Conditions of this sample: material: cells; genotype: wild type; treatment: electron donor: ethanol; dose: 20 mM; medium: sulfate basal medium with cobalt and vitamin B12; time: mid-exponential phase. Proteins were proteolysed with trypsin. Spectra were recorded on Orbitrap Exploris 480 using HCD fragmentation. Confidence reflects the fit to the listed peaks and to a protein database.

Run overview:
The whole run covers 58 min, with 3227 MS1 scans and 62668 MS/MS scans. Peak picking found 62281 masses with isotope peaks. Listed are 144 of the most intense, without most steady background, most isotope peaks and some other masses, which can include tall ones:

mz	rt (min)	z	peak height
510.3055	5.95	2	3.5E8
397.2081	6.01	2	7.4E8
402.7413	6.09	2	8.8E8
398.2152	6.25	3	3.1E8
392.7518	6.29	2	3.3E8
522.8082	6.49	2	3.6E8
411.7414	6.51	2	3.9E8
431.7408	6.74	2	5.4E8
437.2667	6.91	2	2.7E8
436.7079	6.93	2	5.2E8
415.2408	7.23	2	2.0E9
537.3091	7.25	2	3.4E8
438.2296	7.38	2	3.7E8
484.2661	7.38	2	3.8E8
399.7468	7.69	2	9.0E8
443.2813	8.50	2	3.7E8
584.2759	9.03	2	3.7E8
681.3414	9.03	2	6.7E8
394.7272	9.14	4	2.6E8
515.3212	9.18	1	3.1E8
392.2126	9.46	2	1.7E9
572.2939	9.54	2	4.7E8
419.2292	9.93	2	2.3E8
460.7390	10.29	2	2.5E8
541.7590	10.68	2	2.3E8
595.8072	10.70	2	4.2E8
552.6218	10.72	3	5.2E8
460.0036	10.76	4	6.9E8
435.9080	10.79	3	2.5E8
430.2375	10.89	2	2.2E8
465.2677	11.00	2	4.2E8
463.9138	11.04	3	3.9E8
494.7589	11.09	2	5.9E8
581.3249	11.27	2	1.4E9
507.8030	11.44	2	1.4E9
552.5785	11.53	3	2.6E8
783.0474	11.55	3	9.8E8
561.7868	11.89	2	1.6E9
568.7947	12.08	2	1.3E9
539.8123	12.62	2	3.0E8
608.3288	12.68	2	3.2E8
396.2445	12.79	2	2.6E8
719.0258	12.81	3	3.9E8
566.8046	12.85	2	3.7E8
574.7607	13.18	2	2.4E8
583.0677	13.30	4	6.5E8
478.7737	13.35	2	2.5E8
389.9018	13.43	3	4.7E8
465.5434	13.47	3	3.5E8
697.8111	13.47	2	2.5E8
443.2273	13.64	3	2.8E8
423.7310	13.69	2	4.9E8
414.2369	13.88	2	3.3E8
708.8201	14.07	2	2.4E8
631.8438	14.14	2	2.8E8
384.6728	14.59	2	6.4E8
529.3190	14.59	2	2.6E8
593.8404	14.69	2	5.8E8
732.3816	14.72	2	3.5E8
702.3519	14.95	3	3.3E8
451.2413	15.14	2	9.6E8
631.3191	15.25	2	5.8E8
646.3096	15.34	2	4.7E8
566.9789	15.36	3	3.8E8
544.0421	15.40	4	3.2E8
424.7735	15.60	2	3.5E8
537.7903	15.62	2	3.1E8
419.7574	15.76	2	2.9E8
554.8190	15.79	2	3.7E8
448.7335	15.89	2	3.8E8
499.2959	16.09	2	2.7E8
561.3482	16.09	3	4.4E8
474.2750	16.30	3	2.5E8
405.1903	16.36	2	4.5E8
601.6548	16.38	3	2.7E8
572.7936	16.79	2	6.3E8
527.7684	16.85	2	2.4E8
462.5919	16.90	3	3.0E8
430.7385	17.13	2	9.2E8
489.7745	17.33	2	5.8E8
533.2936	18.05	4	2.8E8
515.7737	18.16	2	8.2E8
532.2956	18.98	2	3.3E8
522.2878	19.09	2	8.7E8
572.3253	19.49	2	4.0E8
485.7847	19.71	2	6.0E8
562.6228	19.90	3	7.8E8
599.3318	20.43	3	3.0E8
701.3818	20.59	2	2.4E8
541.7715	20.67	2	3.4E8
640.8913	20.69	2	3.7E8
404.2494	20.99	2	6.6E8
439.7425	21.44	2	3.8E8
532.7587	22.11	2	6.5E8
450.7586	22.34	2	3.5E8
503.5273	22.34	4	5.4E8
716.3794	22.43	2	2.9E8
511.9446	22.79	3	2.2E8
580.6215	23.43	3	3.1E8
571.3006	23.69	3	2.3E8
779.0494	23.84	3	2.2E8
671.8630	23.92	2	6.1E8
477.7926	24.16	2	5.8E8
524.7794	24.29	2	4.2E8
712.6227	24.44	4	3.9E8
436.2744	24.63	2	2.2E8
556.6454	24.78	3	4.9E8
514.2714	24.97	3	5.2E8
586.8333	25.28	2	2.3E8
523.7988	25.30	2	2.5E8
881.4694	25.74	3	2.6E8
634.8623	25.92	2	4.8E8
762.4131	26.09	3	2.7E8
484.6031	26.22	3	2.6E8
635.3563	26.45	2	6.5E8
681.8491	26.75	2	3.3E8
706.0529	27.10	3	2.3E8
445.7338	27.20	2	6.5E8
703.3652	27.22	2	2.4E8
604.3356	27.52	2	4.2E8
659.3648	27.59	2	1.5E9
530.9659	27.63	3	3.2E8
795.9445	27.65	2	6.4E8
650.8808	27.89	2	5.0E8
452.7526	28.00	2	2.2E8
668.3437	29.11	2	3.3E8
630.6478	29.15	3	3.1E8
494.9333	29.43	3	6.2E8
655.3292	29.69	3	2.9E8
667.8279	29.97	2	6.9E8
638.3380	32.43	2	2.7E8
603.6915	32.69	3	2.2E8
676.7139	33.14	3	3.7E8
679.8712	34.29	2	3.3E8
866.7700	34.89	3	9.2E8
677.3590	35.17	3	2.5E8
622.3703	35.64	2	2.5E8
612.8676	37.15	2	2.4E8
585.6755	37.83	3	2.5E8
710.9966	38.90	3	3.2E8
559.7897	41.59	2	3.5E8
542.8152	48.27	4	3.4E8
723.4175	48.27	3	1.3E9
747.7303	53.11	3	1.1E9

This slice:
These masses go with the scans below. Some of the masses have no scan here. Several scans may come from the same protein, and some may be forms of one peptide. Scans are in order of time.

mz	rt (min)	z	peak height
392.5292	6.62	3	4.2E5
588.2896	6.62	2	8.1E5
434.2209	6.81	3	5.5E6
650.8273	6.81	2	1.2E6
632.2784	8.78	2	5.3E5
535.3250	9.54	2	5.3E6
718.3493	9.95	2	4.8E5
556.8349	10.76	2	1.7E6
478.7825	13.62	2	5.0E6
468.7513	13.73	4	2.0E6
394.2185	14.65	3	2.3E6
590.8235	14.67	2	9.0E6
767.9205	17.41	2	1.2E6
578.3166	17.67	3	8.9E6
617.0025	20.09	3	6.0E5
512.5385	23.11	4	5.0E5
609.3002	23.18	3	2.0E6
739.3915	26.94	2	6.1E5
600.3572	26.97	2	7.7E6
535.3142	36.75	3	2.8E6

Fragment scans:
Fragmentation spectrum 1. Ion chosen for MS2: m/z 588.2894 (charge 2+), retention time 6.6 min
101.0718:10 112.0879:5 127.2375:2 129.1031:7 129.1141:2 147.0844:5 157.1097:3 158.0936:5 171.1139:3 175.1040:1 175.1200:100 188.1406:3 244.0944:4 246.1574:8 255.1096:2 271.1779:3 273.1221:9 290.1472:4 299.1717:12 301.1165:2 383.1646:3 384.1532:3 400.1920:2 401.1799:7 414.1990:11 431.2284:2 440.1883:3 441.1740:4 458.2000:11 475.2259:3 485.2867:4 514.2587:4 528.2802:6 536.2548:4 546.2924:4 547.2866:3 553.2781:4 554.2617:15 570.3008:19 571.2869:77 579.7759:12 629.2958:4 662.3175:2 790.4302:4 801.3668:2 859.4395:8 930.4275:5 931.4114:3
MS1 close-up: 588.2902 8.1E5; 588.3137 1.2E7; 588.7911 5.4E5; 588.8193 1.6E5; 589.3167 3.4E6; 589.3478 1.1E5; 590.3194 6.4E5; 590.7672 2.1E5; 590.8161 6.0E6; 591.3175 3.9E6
Interpreted peaks: 175.1200 (y1), 246.1574 (y2), 547.2866 (y5), 662.3175 (y6), 514.2587 (b4), 629.2958 (b5), 801.3668 (b7), 930.4275 (b8), 157.1097 (y1-H2O), 158.0936 (y1-NH3), 129.1141 (a1), 579.7759 (prec-NH3++), 112.0879 (imm(R-NH3))
Call: RIEDDTAEAR (confidence 99%)

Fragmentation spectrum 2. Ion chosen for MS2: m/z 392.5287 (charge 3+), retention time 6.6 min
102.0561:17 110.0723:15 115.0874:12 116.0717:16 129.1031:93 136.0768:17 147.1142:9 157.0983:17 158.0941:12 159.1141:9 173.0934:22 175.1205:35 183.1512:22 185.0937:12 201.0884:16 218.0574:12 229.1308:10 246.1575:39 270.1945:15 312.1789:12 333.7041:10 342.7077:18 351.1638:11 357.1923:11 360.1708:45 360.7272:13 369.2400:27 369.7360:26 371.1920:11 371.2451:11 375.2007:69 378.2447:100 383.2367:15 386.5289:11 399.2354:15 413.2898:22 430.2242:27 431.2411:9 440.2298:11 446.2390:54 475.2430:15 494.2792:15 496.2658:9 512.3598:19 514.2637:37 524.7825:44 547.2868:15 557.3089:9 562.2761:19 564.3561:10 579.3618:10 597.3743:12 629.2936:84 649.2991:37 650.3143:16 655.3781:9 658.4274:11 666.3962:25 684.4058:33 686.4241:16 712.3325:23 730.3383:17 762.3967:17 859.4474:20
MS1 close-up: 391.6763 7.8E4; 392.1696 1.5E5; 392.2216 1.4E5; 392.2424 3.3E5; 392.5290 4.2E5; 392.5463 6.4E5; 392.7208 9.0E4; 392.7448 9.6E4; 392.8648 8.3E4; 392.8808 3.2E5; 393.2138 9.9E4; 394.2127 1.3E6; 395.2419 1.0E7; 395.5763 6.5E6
The same neutral mass as scan 1, in a different charge state and at about the same time. Shared peaks include that scan's b4, b5, y1, y2 and y5.
Interpreted peaks: 175.1205 (y1), 246.1575 (y2), 375.2007 (y3), 446.2390 (y4), 547.2868 (y5), 270.1945 (b2), 399.2354 (b3), 514.2637 (b4), 629.2936 (b5), 730.3383 (b6), 158.0941 (y1-NH3), 229.1308 (y2-NH3), 357.1923 (y3-H2O), 712.3325 (b6-H2O), 371.2451 (a3), 386.5289 (prec-H2O+++), 102.0561 (imm(E))
Call: RIEDDTAEAR (confidence 99%)

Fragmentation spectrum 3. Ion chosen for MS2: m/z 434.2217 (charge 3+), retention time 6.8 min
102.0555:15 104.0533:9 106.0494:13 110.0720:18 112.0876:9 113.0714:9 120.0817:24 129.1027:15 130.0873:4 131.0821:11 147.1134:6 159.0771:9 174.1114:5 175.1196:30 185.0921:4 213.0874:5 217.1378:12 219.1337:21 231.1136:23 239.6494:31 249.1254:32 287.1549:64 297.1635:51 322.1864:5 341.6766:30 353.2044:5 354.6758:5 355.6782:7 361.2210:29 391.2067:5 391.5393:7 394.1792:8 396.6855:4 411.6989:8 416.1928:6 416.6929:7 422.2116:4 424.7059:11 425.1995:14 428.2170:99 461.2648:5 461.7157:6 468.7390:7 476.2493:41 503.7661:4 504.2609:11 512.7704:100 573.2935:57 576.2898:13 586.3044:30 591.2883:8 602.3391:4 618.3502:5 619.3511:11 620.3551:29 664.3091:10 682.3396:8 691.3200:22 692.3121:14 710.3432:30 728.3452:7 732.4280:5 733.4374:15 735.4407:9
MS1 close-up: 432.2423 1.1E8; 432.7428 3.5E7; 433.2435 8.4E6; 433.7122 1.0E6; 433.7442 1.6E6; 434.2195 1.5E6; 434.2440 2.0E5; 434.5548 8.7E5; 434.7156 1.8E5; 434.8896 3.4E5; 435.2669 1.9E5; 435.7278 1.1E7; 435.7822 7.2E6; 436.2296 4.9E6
Interpreted peaks: 175.1196 (y1), 361.2210 (y3), 476.2493 (y4), 573.2935 (y5), 287.1549 (y5++), 355.6782 (y6++), 512.7704 (y9++), 586.3044 (y10++), 391.2067 (y10+++), 591.2883 (b5), 728.3452 (b6), 468.7390 (y8-NH3++), 503.7661 (y9-H2O++), 504.2609 (y9-NH3++), 710.3432 (b6-H2O), 461.7157 (b8-H2O++), 102.0555 (a1), 249.1254 (a2), 428.2170 (prec-H2O+++), 131.0821 (int(AS-CO)), 159.0771 (int(AS)), 185.0921 (int(PD-CO)), 213.0874 (int(PD)), 110.0720 (imm(H)), 112.0876 (imm(R-NH3)), 120.0817 (imm(F)), 391.5393 (y10+++ M+1)
Call: EFASRHPDSVR (confidence 98%)

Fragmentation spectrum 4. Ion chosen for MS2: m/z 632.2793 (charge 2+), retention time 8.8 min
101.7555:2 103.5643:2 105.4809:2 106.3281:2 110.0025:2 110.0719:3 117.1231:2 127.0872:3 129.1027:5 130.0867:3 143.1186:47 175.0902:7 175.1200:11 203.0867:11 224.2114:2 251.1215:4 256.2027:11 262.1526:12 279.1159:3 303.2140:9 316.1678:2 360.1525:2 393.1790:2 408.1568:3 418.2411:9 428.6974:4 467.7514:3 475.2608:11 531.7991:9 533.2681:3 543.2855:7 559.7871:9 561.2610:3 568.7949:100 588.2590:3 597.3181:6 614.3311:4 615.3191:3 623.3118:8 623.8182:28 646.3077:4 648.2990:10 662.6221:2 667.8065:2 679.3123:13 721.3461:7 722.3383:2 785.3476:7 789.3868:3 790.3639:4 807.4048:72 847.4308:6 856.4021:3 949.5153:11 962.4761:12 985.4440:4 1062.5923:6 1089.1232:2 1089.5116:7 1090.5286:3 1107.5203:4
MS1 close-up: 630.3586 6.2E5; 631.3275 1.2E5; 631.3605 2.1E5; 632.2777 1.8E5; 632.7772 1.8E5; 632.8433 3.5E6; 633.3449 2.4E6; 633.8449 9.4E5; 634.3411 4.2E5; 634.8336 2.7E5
Interpreted peaks: 175.1200 (y1), 262.1526 (y2), 561.2610 (y5), 648.2990 (y6), 785.3476 (y7), 393.1790 (y7++), 856.4021 (y8), 428.6974 (y8++), 985.4440 (y9), 279.1159 (b2), 408.1568 (b3), 360.1525 (y3-NH3), 251.1215 (a2), 110.0719 (imm(H))
Call: MFEAHSSPDSR (confidence 90%)

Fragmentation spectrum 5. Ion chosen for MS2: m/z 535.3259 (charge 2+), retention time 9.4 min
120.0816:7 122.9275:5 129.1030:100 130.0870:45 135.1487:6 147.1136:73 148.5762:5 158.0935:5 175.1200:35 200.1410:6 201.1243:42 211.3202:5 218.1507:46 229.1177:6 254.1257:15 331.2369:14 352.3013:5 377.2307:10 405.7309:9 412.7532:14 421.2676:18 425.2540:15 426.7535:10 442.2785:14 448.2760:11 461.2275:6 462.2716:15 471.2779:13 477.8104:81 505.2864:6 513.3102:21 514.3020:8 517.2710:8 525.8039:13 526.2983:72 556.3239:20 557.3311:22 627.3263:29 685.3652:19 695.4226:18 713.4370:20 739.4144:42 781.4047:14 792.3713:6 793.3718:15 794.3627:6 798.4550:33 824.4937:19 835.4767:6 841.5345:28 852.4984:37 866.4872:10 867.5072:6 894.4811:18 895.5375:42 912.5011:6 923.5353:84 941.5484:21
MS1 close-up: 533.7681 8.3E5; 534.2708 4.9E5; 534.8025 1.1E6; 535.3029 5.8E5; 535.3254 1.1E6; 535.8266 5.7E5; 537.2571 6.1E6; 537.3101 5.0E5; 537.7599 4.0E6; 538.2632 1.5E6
Interpreted peaks: 147.1136 (y1), 218.1507 (y2), 331.2369 (y3), 557.3311 (y5), 713.4370 (y6), 841.5345 (y7), 421.2676 (y7++), 477.8104 (y8++), 229.1177 (b2), 513.3102 (b4), 739.4144 (b6), 852.4984 (b7), 426.7535 (b7++), 923.5353 (b8), 462.2716 (b8++), 129.1030 (y1-H2O), 130.0870 (y1-NH3), 200.1410 (y2-H2O), 695.4226 (y6-H2O), 824.4937 (y7-NH3), 412.7532 (y7-NH3++), 835.4767 (b7-NH3), 201.1243 (a2), 895.5375 (a8)
Call: DLKRPELAK (confidence 99%)
Likely co-fragmented peptide: NRIENPGLR/2 at m/z 534.80, with 175.1200 (y1), 442.2785 (y4), 556.3239 (y5), 627.3263 (b5), 685.3652 (y6), 781.4047 (b7), 798.4550 (y7), 894.4811 (b8)

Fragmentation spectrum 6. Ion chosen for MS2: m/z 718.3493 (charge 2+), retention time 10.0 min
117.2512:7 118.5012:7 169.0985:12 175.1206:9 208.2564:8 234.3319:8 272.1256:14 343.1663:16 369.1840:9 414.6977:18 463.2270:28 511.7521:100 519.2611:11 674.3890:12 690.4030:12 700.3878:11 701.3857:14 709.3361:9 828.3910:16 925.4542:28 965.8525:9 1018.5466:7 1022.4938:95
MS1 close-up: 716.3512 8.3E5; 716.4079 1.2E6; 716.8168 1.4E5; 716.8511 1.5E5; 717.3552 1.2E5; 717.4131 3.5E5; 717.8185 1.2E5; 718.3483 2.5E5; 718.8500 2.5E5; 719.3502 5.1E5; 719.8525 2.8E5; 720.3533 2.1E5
Interpreted peaks: 175.1206 (y1), 519.2611 (y5), 828.3910 (y8), 414.6977 (y8++), 925.4542 (y9), 463.2270 (y9++), 1022.4938 (y10), 511.7521 (y10++), 343.1663 (b4), 709.3361 (prec-H2O++), 169.0985 (int(AP)), 272.1256 (int(AAE))
Call: AAAEAPPPPDAESGR (confidence 90%)

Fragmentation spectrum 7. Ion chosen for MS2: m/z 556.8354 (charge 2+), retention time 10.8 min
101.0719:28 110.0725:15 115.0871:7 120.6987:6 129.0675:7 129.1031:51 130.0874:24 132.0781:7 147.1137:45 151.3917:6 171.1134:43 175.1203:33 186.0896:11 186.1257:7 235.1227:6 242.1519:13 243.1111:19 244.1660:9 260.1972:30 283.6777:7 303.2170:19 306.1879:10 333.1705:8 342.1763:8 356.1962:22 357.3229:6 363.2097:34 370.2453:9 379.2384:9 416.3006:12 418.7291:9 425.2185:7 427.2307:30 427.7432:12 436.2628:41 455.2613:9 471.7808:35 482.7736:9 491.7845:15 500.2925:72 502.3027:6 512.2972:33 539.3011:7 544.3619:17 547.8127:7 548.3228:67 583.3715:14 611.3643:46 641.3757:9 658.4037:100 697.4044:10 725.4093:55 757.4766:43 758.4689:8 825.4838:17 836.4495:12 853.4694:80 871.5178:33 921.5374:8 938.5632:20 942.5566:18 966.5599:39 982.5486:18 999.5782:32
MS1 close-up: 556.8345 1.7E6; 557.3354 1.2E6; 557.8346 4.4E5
Interpreted peaks: 175.1203 (y1), 303.2170 (y2), 416.3006 (y3), 544.3619 (y4), 658.4037 (y5), 757.4766 (y6), 379.2384 (y6++), 871.5178 (y7), 436.2628 (y7++), 942.5566 (y8), 471.7808 (y8++), 999.5782 (y9), 500.2925 (y9++), 171.1134 (b2), 242.1519 (b3), 356.1962 (b4), 455.2613 (b5), 641.3757 (y5-NH3), 982.5486 (y9-NH3), 491.7845 (y9-NH3++), 548.3228 (prec-NH3++), 129.0675 (int(GA)), 186.0896 (int(AN)), 243.1111 (int(NQ)), 370.2453 (int(QLK)), 101.0719 (imm(Q))
Call: LGANVNQLKR (confidence 99%)

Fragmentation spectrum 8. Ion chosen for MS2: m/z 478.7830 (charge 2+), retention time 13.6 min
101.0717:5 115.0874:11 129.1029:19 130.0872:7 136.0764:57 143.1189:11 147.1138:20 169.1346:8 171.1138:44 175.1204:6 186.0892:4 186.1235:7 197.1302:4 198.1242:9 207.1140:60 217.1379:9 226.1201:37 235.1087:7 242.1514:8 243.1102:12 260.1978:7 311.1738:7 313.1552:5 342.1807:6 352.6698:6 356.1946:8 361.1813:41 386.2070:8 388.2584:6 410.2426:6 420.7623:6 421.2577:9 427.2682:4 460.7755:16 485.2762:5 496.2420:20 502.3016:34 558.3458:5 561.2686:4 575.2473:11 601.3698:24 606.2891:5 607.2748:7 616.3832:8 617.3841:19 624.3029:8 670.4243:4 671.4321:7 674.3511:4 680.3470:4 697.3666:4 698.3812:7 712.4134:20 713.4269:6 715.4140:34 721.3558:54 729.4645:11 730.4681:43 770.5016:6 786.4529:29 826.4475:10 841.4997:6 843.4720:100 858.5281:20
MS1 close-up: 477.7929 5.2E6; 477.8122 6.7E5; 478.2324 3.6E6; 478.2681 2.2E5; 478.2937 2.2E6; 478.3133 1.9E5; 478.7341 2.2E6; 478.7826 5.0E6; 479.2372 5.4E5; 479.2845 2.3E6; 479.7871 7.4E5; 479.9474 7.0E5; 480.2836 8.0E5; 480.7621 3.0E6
Compared with scan 7, this peptide measures about 156.10 Da lighter. Recurring here: that scan's b2, b3 and b4. Shifted by that mass: scan 7's y2 to 147.1138 (y1 here), y3 to 260.1978 (y2 here), y4 to 388.2584 (y3 here), y5 to 502.3016 (y4 here), y6 to 601.3698 (y5 here).
Interpreted peaks: 147.1138 (y1), 260.1978 (y2), 388.2584 (y3), 502.3016 (y4), 601.3698 (y5), 715.4140 (y6), 786.4529 (y7), 843.4720 (y8), 171.1138 (b2), 242.1514 (b3), 356.1946 (b4), 697.3666 (b7), 129.1029 (y1-H2O), 130.0872 (y1-NH3), 485.2762 (y4-NH3), 698.3812 (y6-NH3), 826.4475 (y8-NH3), 680.3470 (b7-NH3), 143.1189 (a2), 243.1102 (int(GAN)), 342.1807 (int(VNQ)), 101.0717 (imm(Q))
Call: LGANVNQLK (confidence 99%)

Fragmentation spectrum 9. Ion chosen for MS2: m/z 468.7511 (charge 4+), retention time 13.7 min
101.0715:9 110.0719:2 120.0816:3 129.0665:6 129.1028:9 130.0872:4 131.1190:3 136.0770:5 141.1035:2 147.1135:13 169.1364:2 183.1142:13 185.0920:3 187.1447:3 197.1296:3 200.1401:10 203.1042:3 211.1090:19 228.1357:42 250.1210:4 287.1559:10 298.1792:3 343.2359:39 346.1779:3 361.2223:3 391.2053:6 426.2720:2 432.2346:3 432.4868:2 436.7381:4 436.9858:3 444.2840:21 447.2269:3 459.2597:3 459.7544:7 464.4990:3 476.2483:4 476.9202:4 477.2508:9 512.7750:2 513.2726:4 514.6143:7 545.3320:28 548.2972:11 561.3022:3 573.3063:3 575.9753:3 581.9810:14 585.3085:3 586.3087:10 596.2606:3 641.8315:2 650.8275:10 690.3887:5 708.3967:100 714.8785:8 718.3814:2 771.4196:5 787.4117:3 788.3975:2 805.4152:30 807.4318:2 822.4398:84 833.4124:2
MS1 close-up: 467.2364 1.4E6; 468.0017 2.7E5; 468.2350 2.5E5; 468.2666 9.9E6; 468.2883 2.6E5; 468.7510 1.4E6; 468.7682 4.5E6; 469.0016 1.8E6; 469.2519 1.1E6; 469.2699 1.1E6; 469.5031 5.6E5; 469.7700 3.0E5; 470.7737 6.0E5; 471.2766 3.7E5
Relative to scan 3, this peptide measures about 571.33 Da heavier. Shared peaks include that scan's y3, y4, y5, y5++, y9++, y10++ and y10+++.
Interpreted peaks: 361.2223 (y3), 476.2483 (y4), 573.3063 (y5), 287.1559 (y5++), 477.2508 (y8++), 512.7750 (y9++), 586.3087 (y10++), 391.2053 (y10+++), 650.8275 (y11++), 714.8785 (y12++), 476.9202 (y12+++), 771.4196 (y13++), 514.6143 (y13+++), 548.2972 (y14+++), 581.9810 (y15+++), 436.7381 (y15++++), 129.0665 (b2), 641.8315 (b12-NH3++), 101.0715 (a2), 464.4990 (prec-NH3++++), 110.0719 (imm(H)), 120.0816 (imm(F)), 436.9858 (y15++++ M+1)
Call: GATTLKEFASRHPDSVR (confidence 99%)
Likely co-fragmented peptide: INYTTPVK/2 at m/z 468.27, with 147.1135 (y1), 228.1357 (b2), 343.2359 (y3), 444.2840 (y4), 545.3320 (y5), 708.3967 (y6), 822.4398 (y7)

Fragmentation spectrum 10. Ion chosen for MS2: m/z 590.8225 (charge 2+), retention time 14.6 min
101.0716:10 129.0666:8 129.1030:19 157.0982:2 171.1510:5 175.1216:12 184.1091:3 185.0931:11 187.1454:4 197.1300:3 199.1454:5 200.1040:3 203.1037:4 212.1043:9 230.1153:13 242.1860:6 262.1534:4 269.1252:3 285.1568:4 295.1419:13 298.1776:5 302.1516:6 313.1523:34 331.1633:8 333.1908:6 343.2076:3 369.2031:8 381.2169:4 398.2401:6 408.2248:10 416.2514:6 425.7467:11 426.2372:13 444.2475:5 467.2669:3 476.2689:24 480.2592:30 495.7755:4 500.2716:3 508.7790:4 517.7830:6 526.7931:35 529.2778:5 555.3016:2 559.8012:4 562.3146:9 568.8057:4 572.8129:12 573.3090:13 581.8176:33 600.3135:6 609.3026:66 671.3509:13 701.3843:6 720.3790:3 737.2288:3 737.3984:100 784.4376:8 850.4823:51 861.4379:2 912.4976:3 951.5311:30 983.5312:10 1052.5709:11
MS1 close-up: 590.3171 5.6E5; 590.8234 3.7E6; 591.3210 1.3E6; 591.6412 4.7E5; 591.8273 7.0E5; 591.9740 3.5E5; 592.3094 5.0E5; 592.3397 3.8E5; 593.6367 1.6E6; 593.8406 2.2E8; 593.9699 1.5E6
Compared with scan 9, the neutral mass is about 691.34 Da lighter. Shared peaks include scan 9's b2. Moved by the same mass, divided by the ion's charge: that scan's y12++ to 369.2031 (y6++ here), y13++ to 425.7467 (y7++ here).
Interpreted peaks: 175.1216 (y1), 262.1534 (y2), 333.1908 (y3), 480.2592 (y4), 609.3026 (y5), 737.3984 (y6), 369.2031 (y6++), 850.4823 (y7), 425.7467 (y7++), 951.5311 (y8), 476.2689 (y8++), 1052.5709 (y9), 526.7931 (y9++), 562.3146 (y10++), 129.0666 (b2), 230.1153 (b3), 331.1633 (b4), 444.2475 (b5), 701.3843 (b7), 467.2669 (y8-H2O++), 517.7830 (y9-H2O++), 212.1043 (b3-H2O), 313.1523 (b4-H2O), 426.2372 (b5-H2O), 101.0716 (a2), 416.2514 (a5), 581.8176 (prec-H2O++), 185.0931 (int(TT-H2O)), 203.1037 (int(TT)), 242.1860 (int(LK))
Call: GATTLKEFASR (confidence 99%)
Likely co-fragmented peptide: VVAQLAAGEPAR/2 at m/z 591.34, with 199.1454 (b2), 398.2401 (b4), 529.2778 (y5), 600.3135 (y6), 671.3509 (y7), 784.4376 (y8), 912.4976 (y9), 983.5312 (y10)

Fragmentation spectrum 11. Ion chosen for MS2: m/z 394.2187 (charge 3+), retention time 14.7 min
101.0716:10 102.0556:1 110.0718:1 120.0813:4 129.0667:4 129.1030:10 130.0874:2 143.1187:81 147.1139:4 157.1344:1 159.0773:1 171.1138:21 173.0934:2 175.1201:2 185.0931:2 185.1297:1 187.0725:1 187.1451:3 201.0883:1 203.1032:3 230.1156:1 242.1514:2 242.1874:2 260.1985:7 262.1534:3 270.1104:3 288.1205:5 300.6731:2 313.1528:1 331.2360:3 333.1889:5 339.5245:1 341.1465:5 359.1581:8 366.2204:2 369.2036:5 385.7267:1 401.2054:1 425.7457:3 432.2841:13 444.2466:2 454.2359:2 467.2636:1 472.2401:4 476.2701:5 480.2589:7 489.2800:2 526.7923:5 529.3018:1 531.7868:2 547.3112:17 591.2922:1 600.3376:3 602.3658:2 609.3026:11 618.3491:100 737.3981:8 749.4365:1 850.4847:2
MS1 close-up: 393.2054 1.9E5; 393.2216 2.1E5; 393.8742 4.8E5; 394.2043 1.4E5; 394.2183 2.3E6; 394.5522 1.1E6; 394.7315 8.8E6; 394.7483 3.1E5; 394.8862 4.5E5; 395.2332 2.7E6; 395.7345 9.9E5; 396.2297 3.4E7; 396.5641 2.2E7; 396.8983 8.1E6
Same neutral mass as scan 10, in a different charge state and at about the same time. Shared peaks include that scan's y4, y5, y6, y6++, y7, y7++, y8++ and y9++.
Interpreted peaks: 175.1201 (y1), 262.1534 (y2), 333.1889 (y3), 480.2589 (y4), 609.3026 (y5), 737.3981 (y6), 369.2036 (y6++), 850.4847 (y7), 425.7457 (y7++), 476.2701 (y8++), 526.7923 (y9++), 129.0667 (b2), 230.1156 (b3), 444.2466 (b5), 591.2922 (y5-H2O), 467.2636 (y8-H2O++), 313.1528 (b4-H2O), 101.0716 (a2), 102.0556 (imm(E)), 120.0813 (imm(F))
Call: GATTLKEFASR (confidence 99%)

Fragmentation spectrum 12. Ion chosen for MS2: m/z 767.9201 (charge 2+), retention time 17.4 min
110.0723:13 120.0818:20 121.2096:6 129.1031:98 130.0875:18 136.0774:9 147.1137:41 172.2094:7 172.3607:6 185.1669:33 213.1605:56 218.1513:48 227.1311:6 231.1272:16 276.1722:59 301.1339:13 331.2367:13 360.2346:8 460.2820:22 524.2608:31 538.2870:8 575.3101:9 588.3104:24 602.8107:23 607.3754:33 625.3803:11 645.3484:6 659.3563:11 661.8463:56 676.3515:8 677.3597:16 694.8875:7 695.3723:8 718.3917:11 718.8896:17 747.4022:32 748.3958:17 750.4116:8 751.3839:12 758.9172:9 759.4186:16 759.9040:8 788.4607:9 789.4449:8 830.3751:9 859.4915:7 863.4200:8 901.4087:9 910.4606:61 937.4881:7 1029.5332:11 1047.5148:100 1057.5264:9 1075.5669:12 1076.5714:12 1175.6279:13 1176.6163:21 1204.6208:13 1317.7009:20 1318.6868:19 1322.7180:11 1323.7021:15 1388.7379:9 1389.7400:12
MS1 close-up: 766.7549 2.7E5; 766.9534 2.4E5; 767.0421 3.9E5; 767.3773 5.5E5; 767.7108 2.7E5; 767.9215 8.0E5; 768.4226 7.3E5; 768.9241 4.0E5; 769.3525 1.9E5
Interpreted peaks: 147.1137 (y1), 218.1513 (y2), 331.2367 (y3), 460.2820 (y4), 575.3101 (y5), 676.3515 (y6), 747.4022 (y7), 910.4606 (y8), 1047.5148 (y9), 524.2608 (y9++), 1175.6279 (y10), 588.3104 (y10++), 661.8463 (y11++), 718.3917 (y12++), 213.1605 (b2), 360.2346 (b3), 625.3803 (b5), 788.4607 (b6), 859.4915 (b7), 1075.5669 (b9), 538.2870 (b9++), 1204.6208 (b10), 602.8107 (b10++), 1317.7009 (b11), 659.3563 (b11++), 1388.7379 (b12), 129.1031 (y1-H2O), 130.0875 (y1-NH3), 607.3754 (b5-H2O), 185.1669 (a2), 1176.6163 (a10), 758.9172 (prec-H2O++), 759.4186 (prec-NH3++), 276.1722 (int(FK)), 301.1339 (int(HY)), 110.0723 (imm(H)), 120.0818 (imm(F)), 136.0774 (imm(Y)), 718.8896 (y12++ M+1), 1076.5714 (b9 M+1), 1389.7400 (b12 M+1)
Call: VLFKHYATDELAK (confidence 99%)

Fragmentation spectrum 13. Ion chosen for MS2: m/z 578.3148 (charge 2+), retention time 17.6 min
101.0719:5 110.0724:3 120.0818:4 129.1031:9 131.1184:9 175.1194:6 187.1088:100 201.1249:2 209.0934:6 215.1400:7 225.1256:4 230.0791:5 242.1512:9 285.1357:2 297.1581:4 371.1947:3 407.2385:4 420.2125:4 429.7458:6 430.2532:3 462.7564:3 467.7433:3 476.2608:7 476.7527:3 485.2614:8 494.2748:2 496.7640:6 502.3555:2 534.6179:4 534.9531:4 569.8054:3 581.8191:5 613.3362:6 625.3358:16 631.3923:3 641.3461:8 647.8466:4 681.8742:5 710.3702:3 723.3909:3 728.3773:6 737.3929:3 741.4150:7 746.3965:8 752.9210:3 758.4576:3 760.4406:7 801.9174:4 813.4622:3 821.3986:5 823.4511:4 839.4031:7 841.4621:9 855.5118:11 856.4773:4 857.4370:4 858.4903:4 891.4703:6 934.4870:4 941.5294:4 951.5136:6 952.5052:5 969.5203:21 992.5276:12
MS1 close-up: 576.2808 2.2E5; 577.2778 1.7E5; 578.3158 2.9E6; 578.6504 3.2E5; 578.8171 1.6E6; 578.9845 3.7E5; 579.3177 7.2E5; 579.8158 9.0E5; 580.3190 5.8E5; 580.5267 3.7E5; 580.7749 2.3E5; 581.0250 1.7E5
Interpreted peaks: 187.1088 (y2), 494.2748 (b4), 641.3461 (b5), 728.3773 (b6), 841.4621 (b7), 969.5203 (b8), 485.2614 (b8++), 297.1581 (y3-H2O), 476.2608 (b4-H2O), 710.3702 (b6-H2O), 823.4511 (b7-H2O), 951.5136 (b8-H2O), 476.7527 (b8-NH3++), 201.1249 (a2), 813.4622 (a7), 941.5294 (a8), 569.8054 (prec-NH3++), 242.1512 (int(IQ)), 285.1357 (int(HF)), 101.0719 (imm(Q)), 110.0724 (imm(H)), 120.0818 (imm(F))
Call: LDKHFSIQPA (confidence 85%); anything else (confidence 15%)

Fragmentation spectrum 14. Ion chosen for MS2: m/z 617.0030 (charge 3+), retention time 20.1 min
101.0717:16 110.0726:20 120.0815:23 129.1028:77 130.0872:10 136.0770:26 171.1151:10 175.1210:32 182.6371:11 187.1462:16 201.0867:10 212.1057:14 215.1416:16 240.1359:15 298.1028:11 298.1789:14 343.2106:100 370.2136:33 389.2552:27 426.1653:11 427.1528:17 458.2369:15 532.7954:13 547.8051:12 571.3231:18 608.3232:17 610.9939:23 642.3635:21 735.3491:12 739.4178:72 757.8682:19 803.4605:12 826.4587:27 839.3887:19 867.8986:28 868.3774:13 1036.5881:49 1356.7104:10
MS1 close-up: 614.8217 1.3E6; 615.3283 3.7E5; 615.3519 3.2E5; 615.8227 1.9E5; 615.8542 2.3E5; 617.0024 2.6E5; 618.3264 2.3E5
Interpreted peaks: 175.1210 (y1), 343.2106 (y3), 458.2369 (y4), 571.3231 (y5), 642.3635 (y6), 739.4178 (y7), 370.2136 (y7++), 1036.5881 (y10), 803.4605 (y15++), 298.1028 (b3-NH3), 426.1653 (b4-H2O), 427.1528 (b4-NH3), 101.0717 (a1), 298.1789 (int(PLS))
Call: QDAELQKPLSPAIDPAR (confidence 99%)

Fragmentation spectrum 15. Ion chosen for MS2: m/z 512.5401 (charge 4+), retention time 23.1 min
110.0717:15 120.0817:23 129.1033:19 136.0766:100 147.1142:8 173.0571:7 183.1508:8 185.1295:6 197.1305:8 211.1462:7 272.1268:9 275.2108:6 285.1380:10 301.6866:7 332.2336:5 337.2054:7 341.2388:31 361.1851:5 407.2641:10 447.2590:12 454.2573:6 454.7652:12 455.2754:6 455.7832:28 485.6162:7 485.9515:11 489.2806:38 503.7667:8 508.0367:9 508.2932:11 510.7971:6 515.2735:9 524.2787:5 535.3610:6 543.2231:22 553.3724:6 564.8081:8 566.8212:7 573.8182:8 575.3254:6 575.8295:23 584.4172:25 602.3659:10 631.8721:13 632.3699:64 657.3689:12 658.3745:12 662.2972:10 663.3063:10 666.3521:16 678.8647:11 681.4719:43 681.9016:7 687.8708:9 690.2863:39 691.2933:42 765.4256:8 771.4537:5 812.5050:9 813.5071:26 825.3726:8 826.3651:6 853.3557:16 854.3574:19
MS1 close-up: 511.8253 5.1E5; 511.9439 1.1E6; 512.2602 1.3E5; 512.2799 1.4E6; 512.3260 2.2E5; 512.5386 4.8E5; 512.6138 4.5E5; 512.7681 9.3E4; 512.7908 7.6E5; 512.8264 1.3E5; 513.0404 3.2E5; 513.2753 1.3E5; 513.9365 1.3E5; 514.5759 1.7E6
Interpreted peaks: 147.1142 (y1), 489.2806 (y4), 602.3659 (y5), 301.6866 (y5++), 337.2054 (y6++), 447.2590 (y12+++), 524.2787 (b9++), 573.8182 (b10++), 687.8708 (b12++), 129.1033 (y1-H2O), 515.2735 (b9-H2O++), 564.8081 (b10-H2O++), 678.8647 (b12-H2O++), 508.0367 (prec-H2O++++), 110.0717 (imm(H))
Call: EAIKEHPEIVLDALGERK (confidence 90%)
Likely co-fragmented peptide: HFEEFYPPVIKK/3 at m/z 511.94, with 275.2108 (y2), 285.1380 (b2), 543.2231 (b4), 584.4172 (y5), 681.4719 (y6), 853.3557 (b6)

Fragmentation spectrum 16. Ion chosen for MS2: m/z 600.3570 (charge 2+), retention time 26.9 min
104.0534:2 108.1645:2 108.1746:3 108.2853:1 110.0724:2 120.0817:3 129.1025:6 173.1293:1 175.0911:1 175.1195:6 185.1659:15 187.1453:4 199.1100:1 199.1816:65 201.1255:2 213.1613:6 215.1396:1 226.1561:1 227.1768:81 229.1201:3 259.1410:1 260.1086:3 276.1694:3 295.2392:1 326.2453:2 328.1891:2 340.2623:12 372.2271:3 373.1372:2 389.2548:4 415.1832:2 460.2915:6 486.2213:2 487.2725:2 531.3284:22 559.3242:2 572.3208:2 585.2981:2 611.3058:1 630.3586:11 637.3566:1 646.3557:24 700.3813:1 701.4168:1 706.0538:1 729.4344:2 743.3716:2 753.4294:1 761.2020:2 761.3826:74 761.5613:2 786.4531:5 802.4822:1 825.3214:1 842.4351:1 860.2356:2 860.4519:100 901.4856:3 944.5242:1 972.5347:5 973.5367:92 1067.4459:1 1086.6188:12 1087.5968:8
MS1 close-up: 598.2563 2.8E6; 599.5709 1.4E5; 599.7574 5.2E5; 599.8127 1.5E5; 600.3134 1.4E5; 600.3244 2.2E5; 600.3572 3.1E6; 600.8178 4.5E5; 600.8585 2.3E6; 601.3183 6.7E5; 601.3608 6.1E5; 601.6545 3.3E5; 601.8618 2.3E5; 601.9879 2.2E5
Interpreted peaks: 175.1195 (y1), 276.1694 (y2), 389.2548 (y3), 460.2915 (y4), 531.3284 (y5), 646.3557 (y6), 761.3826 (y7), 860.4519 (y8), 973.5367 (y9), 487.2725 (y9++), 1086.6188 (y10), 227.1768 (b2), 340.2623 (b3), 259.1410 (y2-NH3), 372.2271 (y3-NH3), 743.3716 (y7-H2O), 842.4351 (y8-H2O), 199.1816 (a2), 185.1659 (int(IV-CO)), 187.1453 (int(IT-CO)), 213.1613 (int(IV)), 215.1396 (int(IT)), 326.2453 (int(LIV)), 328.1891 (int(IVD)), 373.1372 (int(DDAA))
Call: ILIVDDAAITR (confidence 99%)

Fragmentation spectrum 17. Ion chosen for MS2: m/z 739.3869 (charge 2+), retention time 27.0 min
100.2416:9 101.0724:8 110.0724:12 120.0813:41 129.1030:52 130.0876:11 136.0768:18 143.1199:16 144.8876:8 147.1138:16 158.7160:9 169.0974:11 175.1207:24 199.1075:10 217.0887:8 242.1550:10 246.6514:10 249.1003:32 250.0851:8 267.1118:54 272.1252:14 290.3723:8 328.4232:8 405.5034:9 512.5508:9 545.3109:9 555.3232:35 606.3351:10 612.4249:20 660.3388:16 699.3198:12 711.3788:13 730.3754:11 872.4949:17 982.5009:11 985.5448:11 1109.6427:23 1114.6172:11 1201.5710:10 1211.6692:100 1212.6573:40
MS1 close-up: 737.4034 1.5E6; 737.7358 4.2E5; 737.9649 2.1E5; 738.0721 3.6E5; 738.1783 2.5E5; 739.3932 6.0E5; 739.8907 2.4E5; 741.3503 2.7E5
Interpreted peaks: 175.1207 (y1), 545.3109 (y5), 660.3388 (y6), 872.4949 (y8), 1114.6172 (y10), 1211.6692 (y11), 606.3351 (y11++), 267.1118 (b2), 249.1003 (b2-H2O), 110.0724 (imm(H))
Call: EHPEIVLDALGER (confidence 90%)

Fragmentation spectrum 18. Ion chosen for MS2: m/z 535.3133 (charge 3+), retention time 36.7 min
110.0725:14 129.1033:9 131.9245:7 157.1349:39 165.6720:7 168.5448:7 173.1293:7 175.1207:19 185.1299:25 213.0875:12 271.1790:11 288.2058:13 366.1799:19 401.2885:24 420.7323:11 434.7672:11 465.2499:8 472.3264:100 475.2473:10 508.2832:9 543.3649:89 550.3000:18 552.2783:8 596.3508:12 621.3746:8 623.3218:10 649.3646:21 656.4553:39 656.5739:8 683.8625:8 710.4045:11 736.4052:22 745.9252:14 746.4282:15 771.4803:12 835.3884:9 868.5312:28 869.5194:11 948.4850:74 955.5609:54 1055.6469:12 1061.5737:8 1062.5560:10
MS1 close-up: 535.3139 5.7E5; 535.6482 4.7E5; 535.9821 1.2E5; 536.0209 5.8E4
Interpreted peaks: 175.1207 (y1), 288.2058 (y2), 401.2885 (y3), 472.3264 (y4), 543.3649 (y5), 656.4553 (y6), 771.4803 (y7), 868.5312 (y8), 434.7672 (y8++), 955.5609 (y9), 596.3508 (y11++), 710.4045 (y13++), 745.9252 (y14++), 185.1299 (b2), 550.3000 (b5), 649.3646 (b6), 736.4052 (b7), 948.4850 (b9), 1061.5737 (b10), 271.1790 (y2-NH3), 157.1349 (a2), 621.3746 (a6), 213.0875 (int(PD)), 366.1799 (int(LDH)), 465.2499 (int(LDHV)), 110.0725 (imm(H)), 746.4282 (y14++ M+1)
Call: LALDHVSPDLAALLR (confidence 99%)

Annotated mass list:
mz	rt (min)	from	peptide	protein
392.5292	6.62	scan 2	RIEDDTAEAR	Disulfide bond formation protein DsbA (A0A4P6HRN0)
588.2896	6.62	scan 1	RIEDDTAEAR	Disulfide bond formation protein DsbA (A0A4P6HRN0)
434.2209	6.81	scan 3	EFASRHPDSVR	Disulfide bond formation protein DsbA (A0A4P6HRN0)
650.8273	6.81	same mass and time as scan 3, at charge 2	EFASRHPDSVR	Disulfide bond formation protein DsbA (A0A4P6HRN0)
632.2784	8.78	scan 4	MFEAHSSPDSR	Anti-anti-sigma factor (A0A4P6HI31)
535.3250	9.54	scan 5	DLKRPELAK	Disulfide bond formation protein DsbA (A0A4P6HRN0)
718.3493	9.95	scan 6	AAAEAPPPPDAESGR	Anti-anti-sigma factor (A0A4P6HI31)
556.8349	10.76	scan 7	LGANVNQLKR	Disulfide bond formation protein DsbA (A0A4P6HRN0)
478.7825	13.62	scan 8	LGANVNQLK	Disulfide bond formation protein DsbA (A0A4P6HRN0)
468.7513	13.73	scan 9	GATTLKEFASRHPDSVR	Disulfide bond formation protein DsbA (A0A4P6HRN0)
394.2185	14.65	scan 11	GATTLKEFASR	Disulfide bond formation protein DsbA (A0A4P6HRN0)
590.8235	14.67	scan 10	GATTLKEFASR	Disulfide bond formation protein DsbA (A0A4P6HRN0)
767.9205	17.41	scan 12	VLFKHYATDELAK	Disulfide bond formation protein DsbA (A0A4P6HRN0)
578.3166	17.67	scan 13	LDKHFSIQPA	Anti-anti-sigma factor (A0A4P6HI31)
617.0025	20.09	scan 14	QDAELQKPLSPAIDPAR	Disulfide bond formation protein DsbA (A0A4P6HRN0)
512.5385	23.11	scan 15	EAIKEHPEIVLDALGERK	Disulfide bond formation protein DsbA (A0A4P6HRN0)
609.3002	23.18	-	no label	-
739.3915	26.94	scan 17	EHPEIVLDALGER	Disulfide bond formation protein DsbA (A0A4P6HRN0)
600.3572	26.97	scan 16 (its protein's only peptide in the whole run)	ILIVDDAAITR	Response regulator (A0A4P6HSA7) (rests on one peptide)
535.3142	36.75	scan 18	LALDHVSPDLAALLR	Anti-anti-sigma factor (A0A4P6HI31)

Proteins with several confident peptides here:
- Scans 1, 2, 3, 5, 7, 8, 9, 10, 11, 12, 14, 15 and 17: 11 peptides of Disulfide bond formation protein DsbA (C3Y92_17285, A0A4P6HRN0, Solidesulfovibrio carbinolicus). These scans cover residues 29-46, 69-85, 111-140 and 186-214 of its 265 residues.
- Scans 4, 6, 13 and 18: 4 peptides of Anti-anti-sigma factor (C3Y92_01655, A0A4P6HI31, Solidesulfovibrio carbinolicus). These scans cover residues 1-11, 95-109, 232-246 and 250-259 of its 259 residues.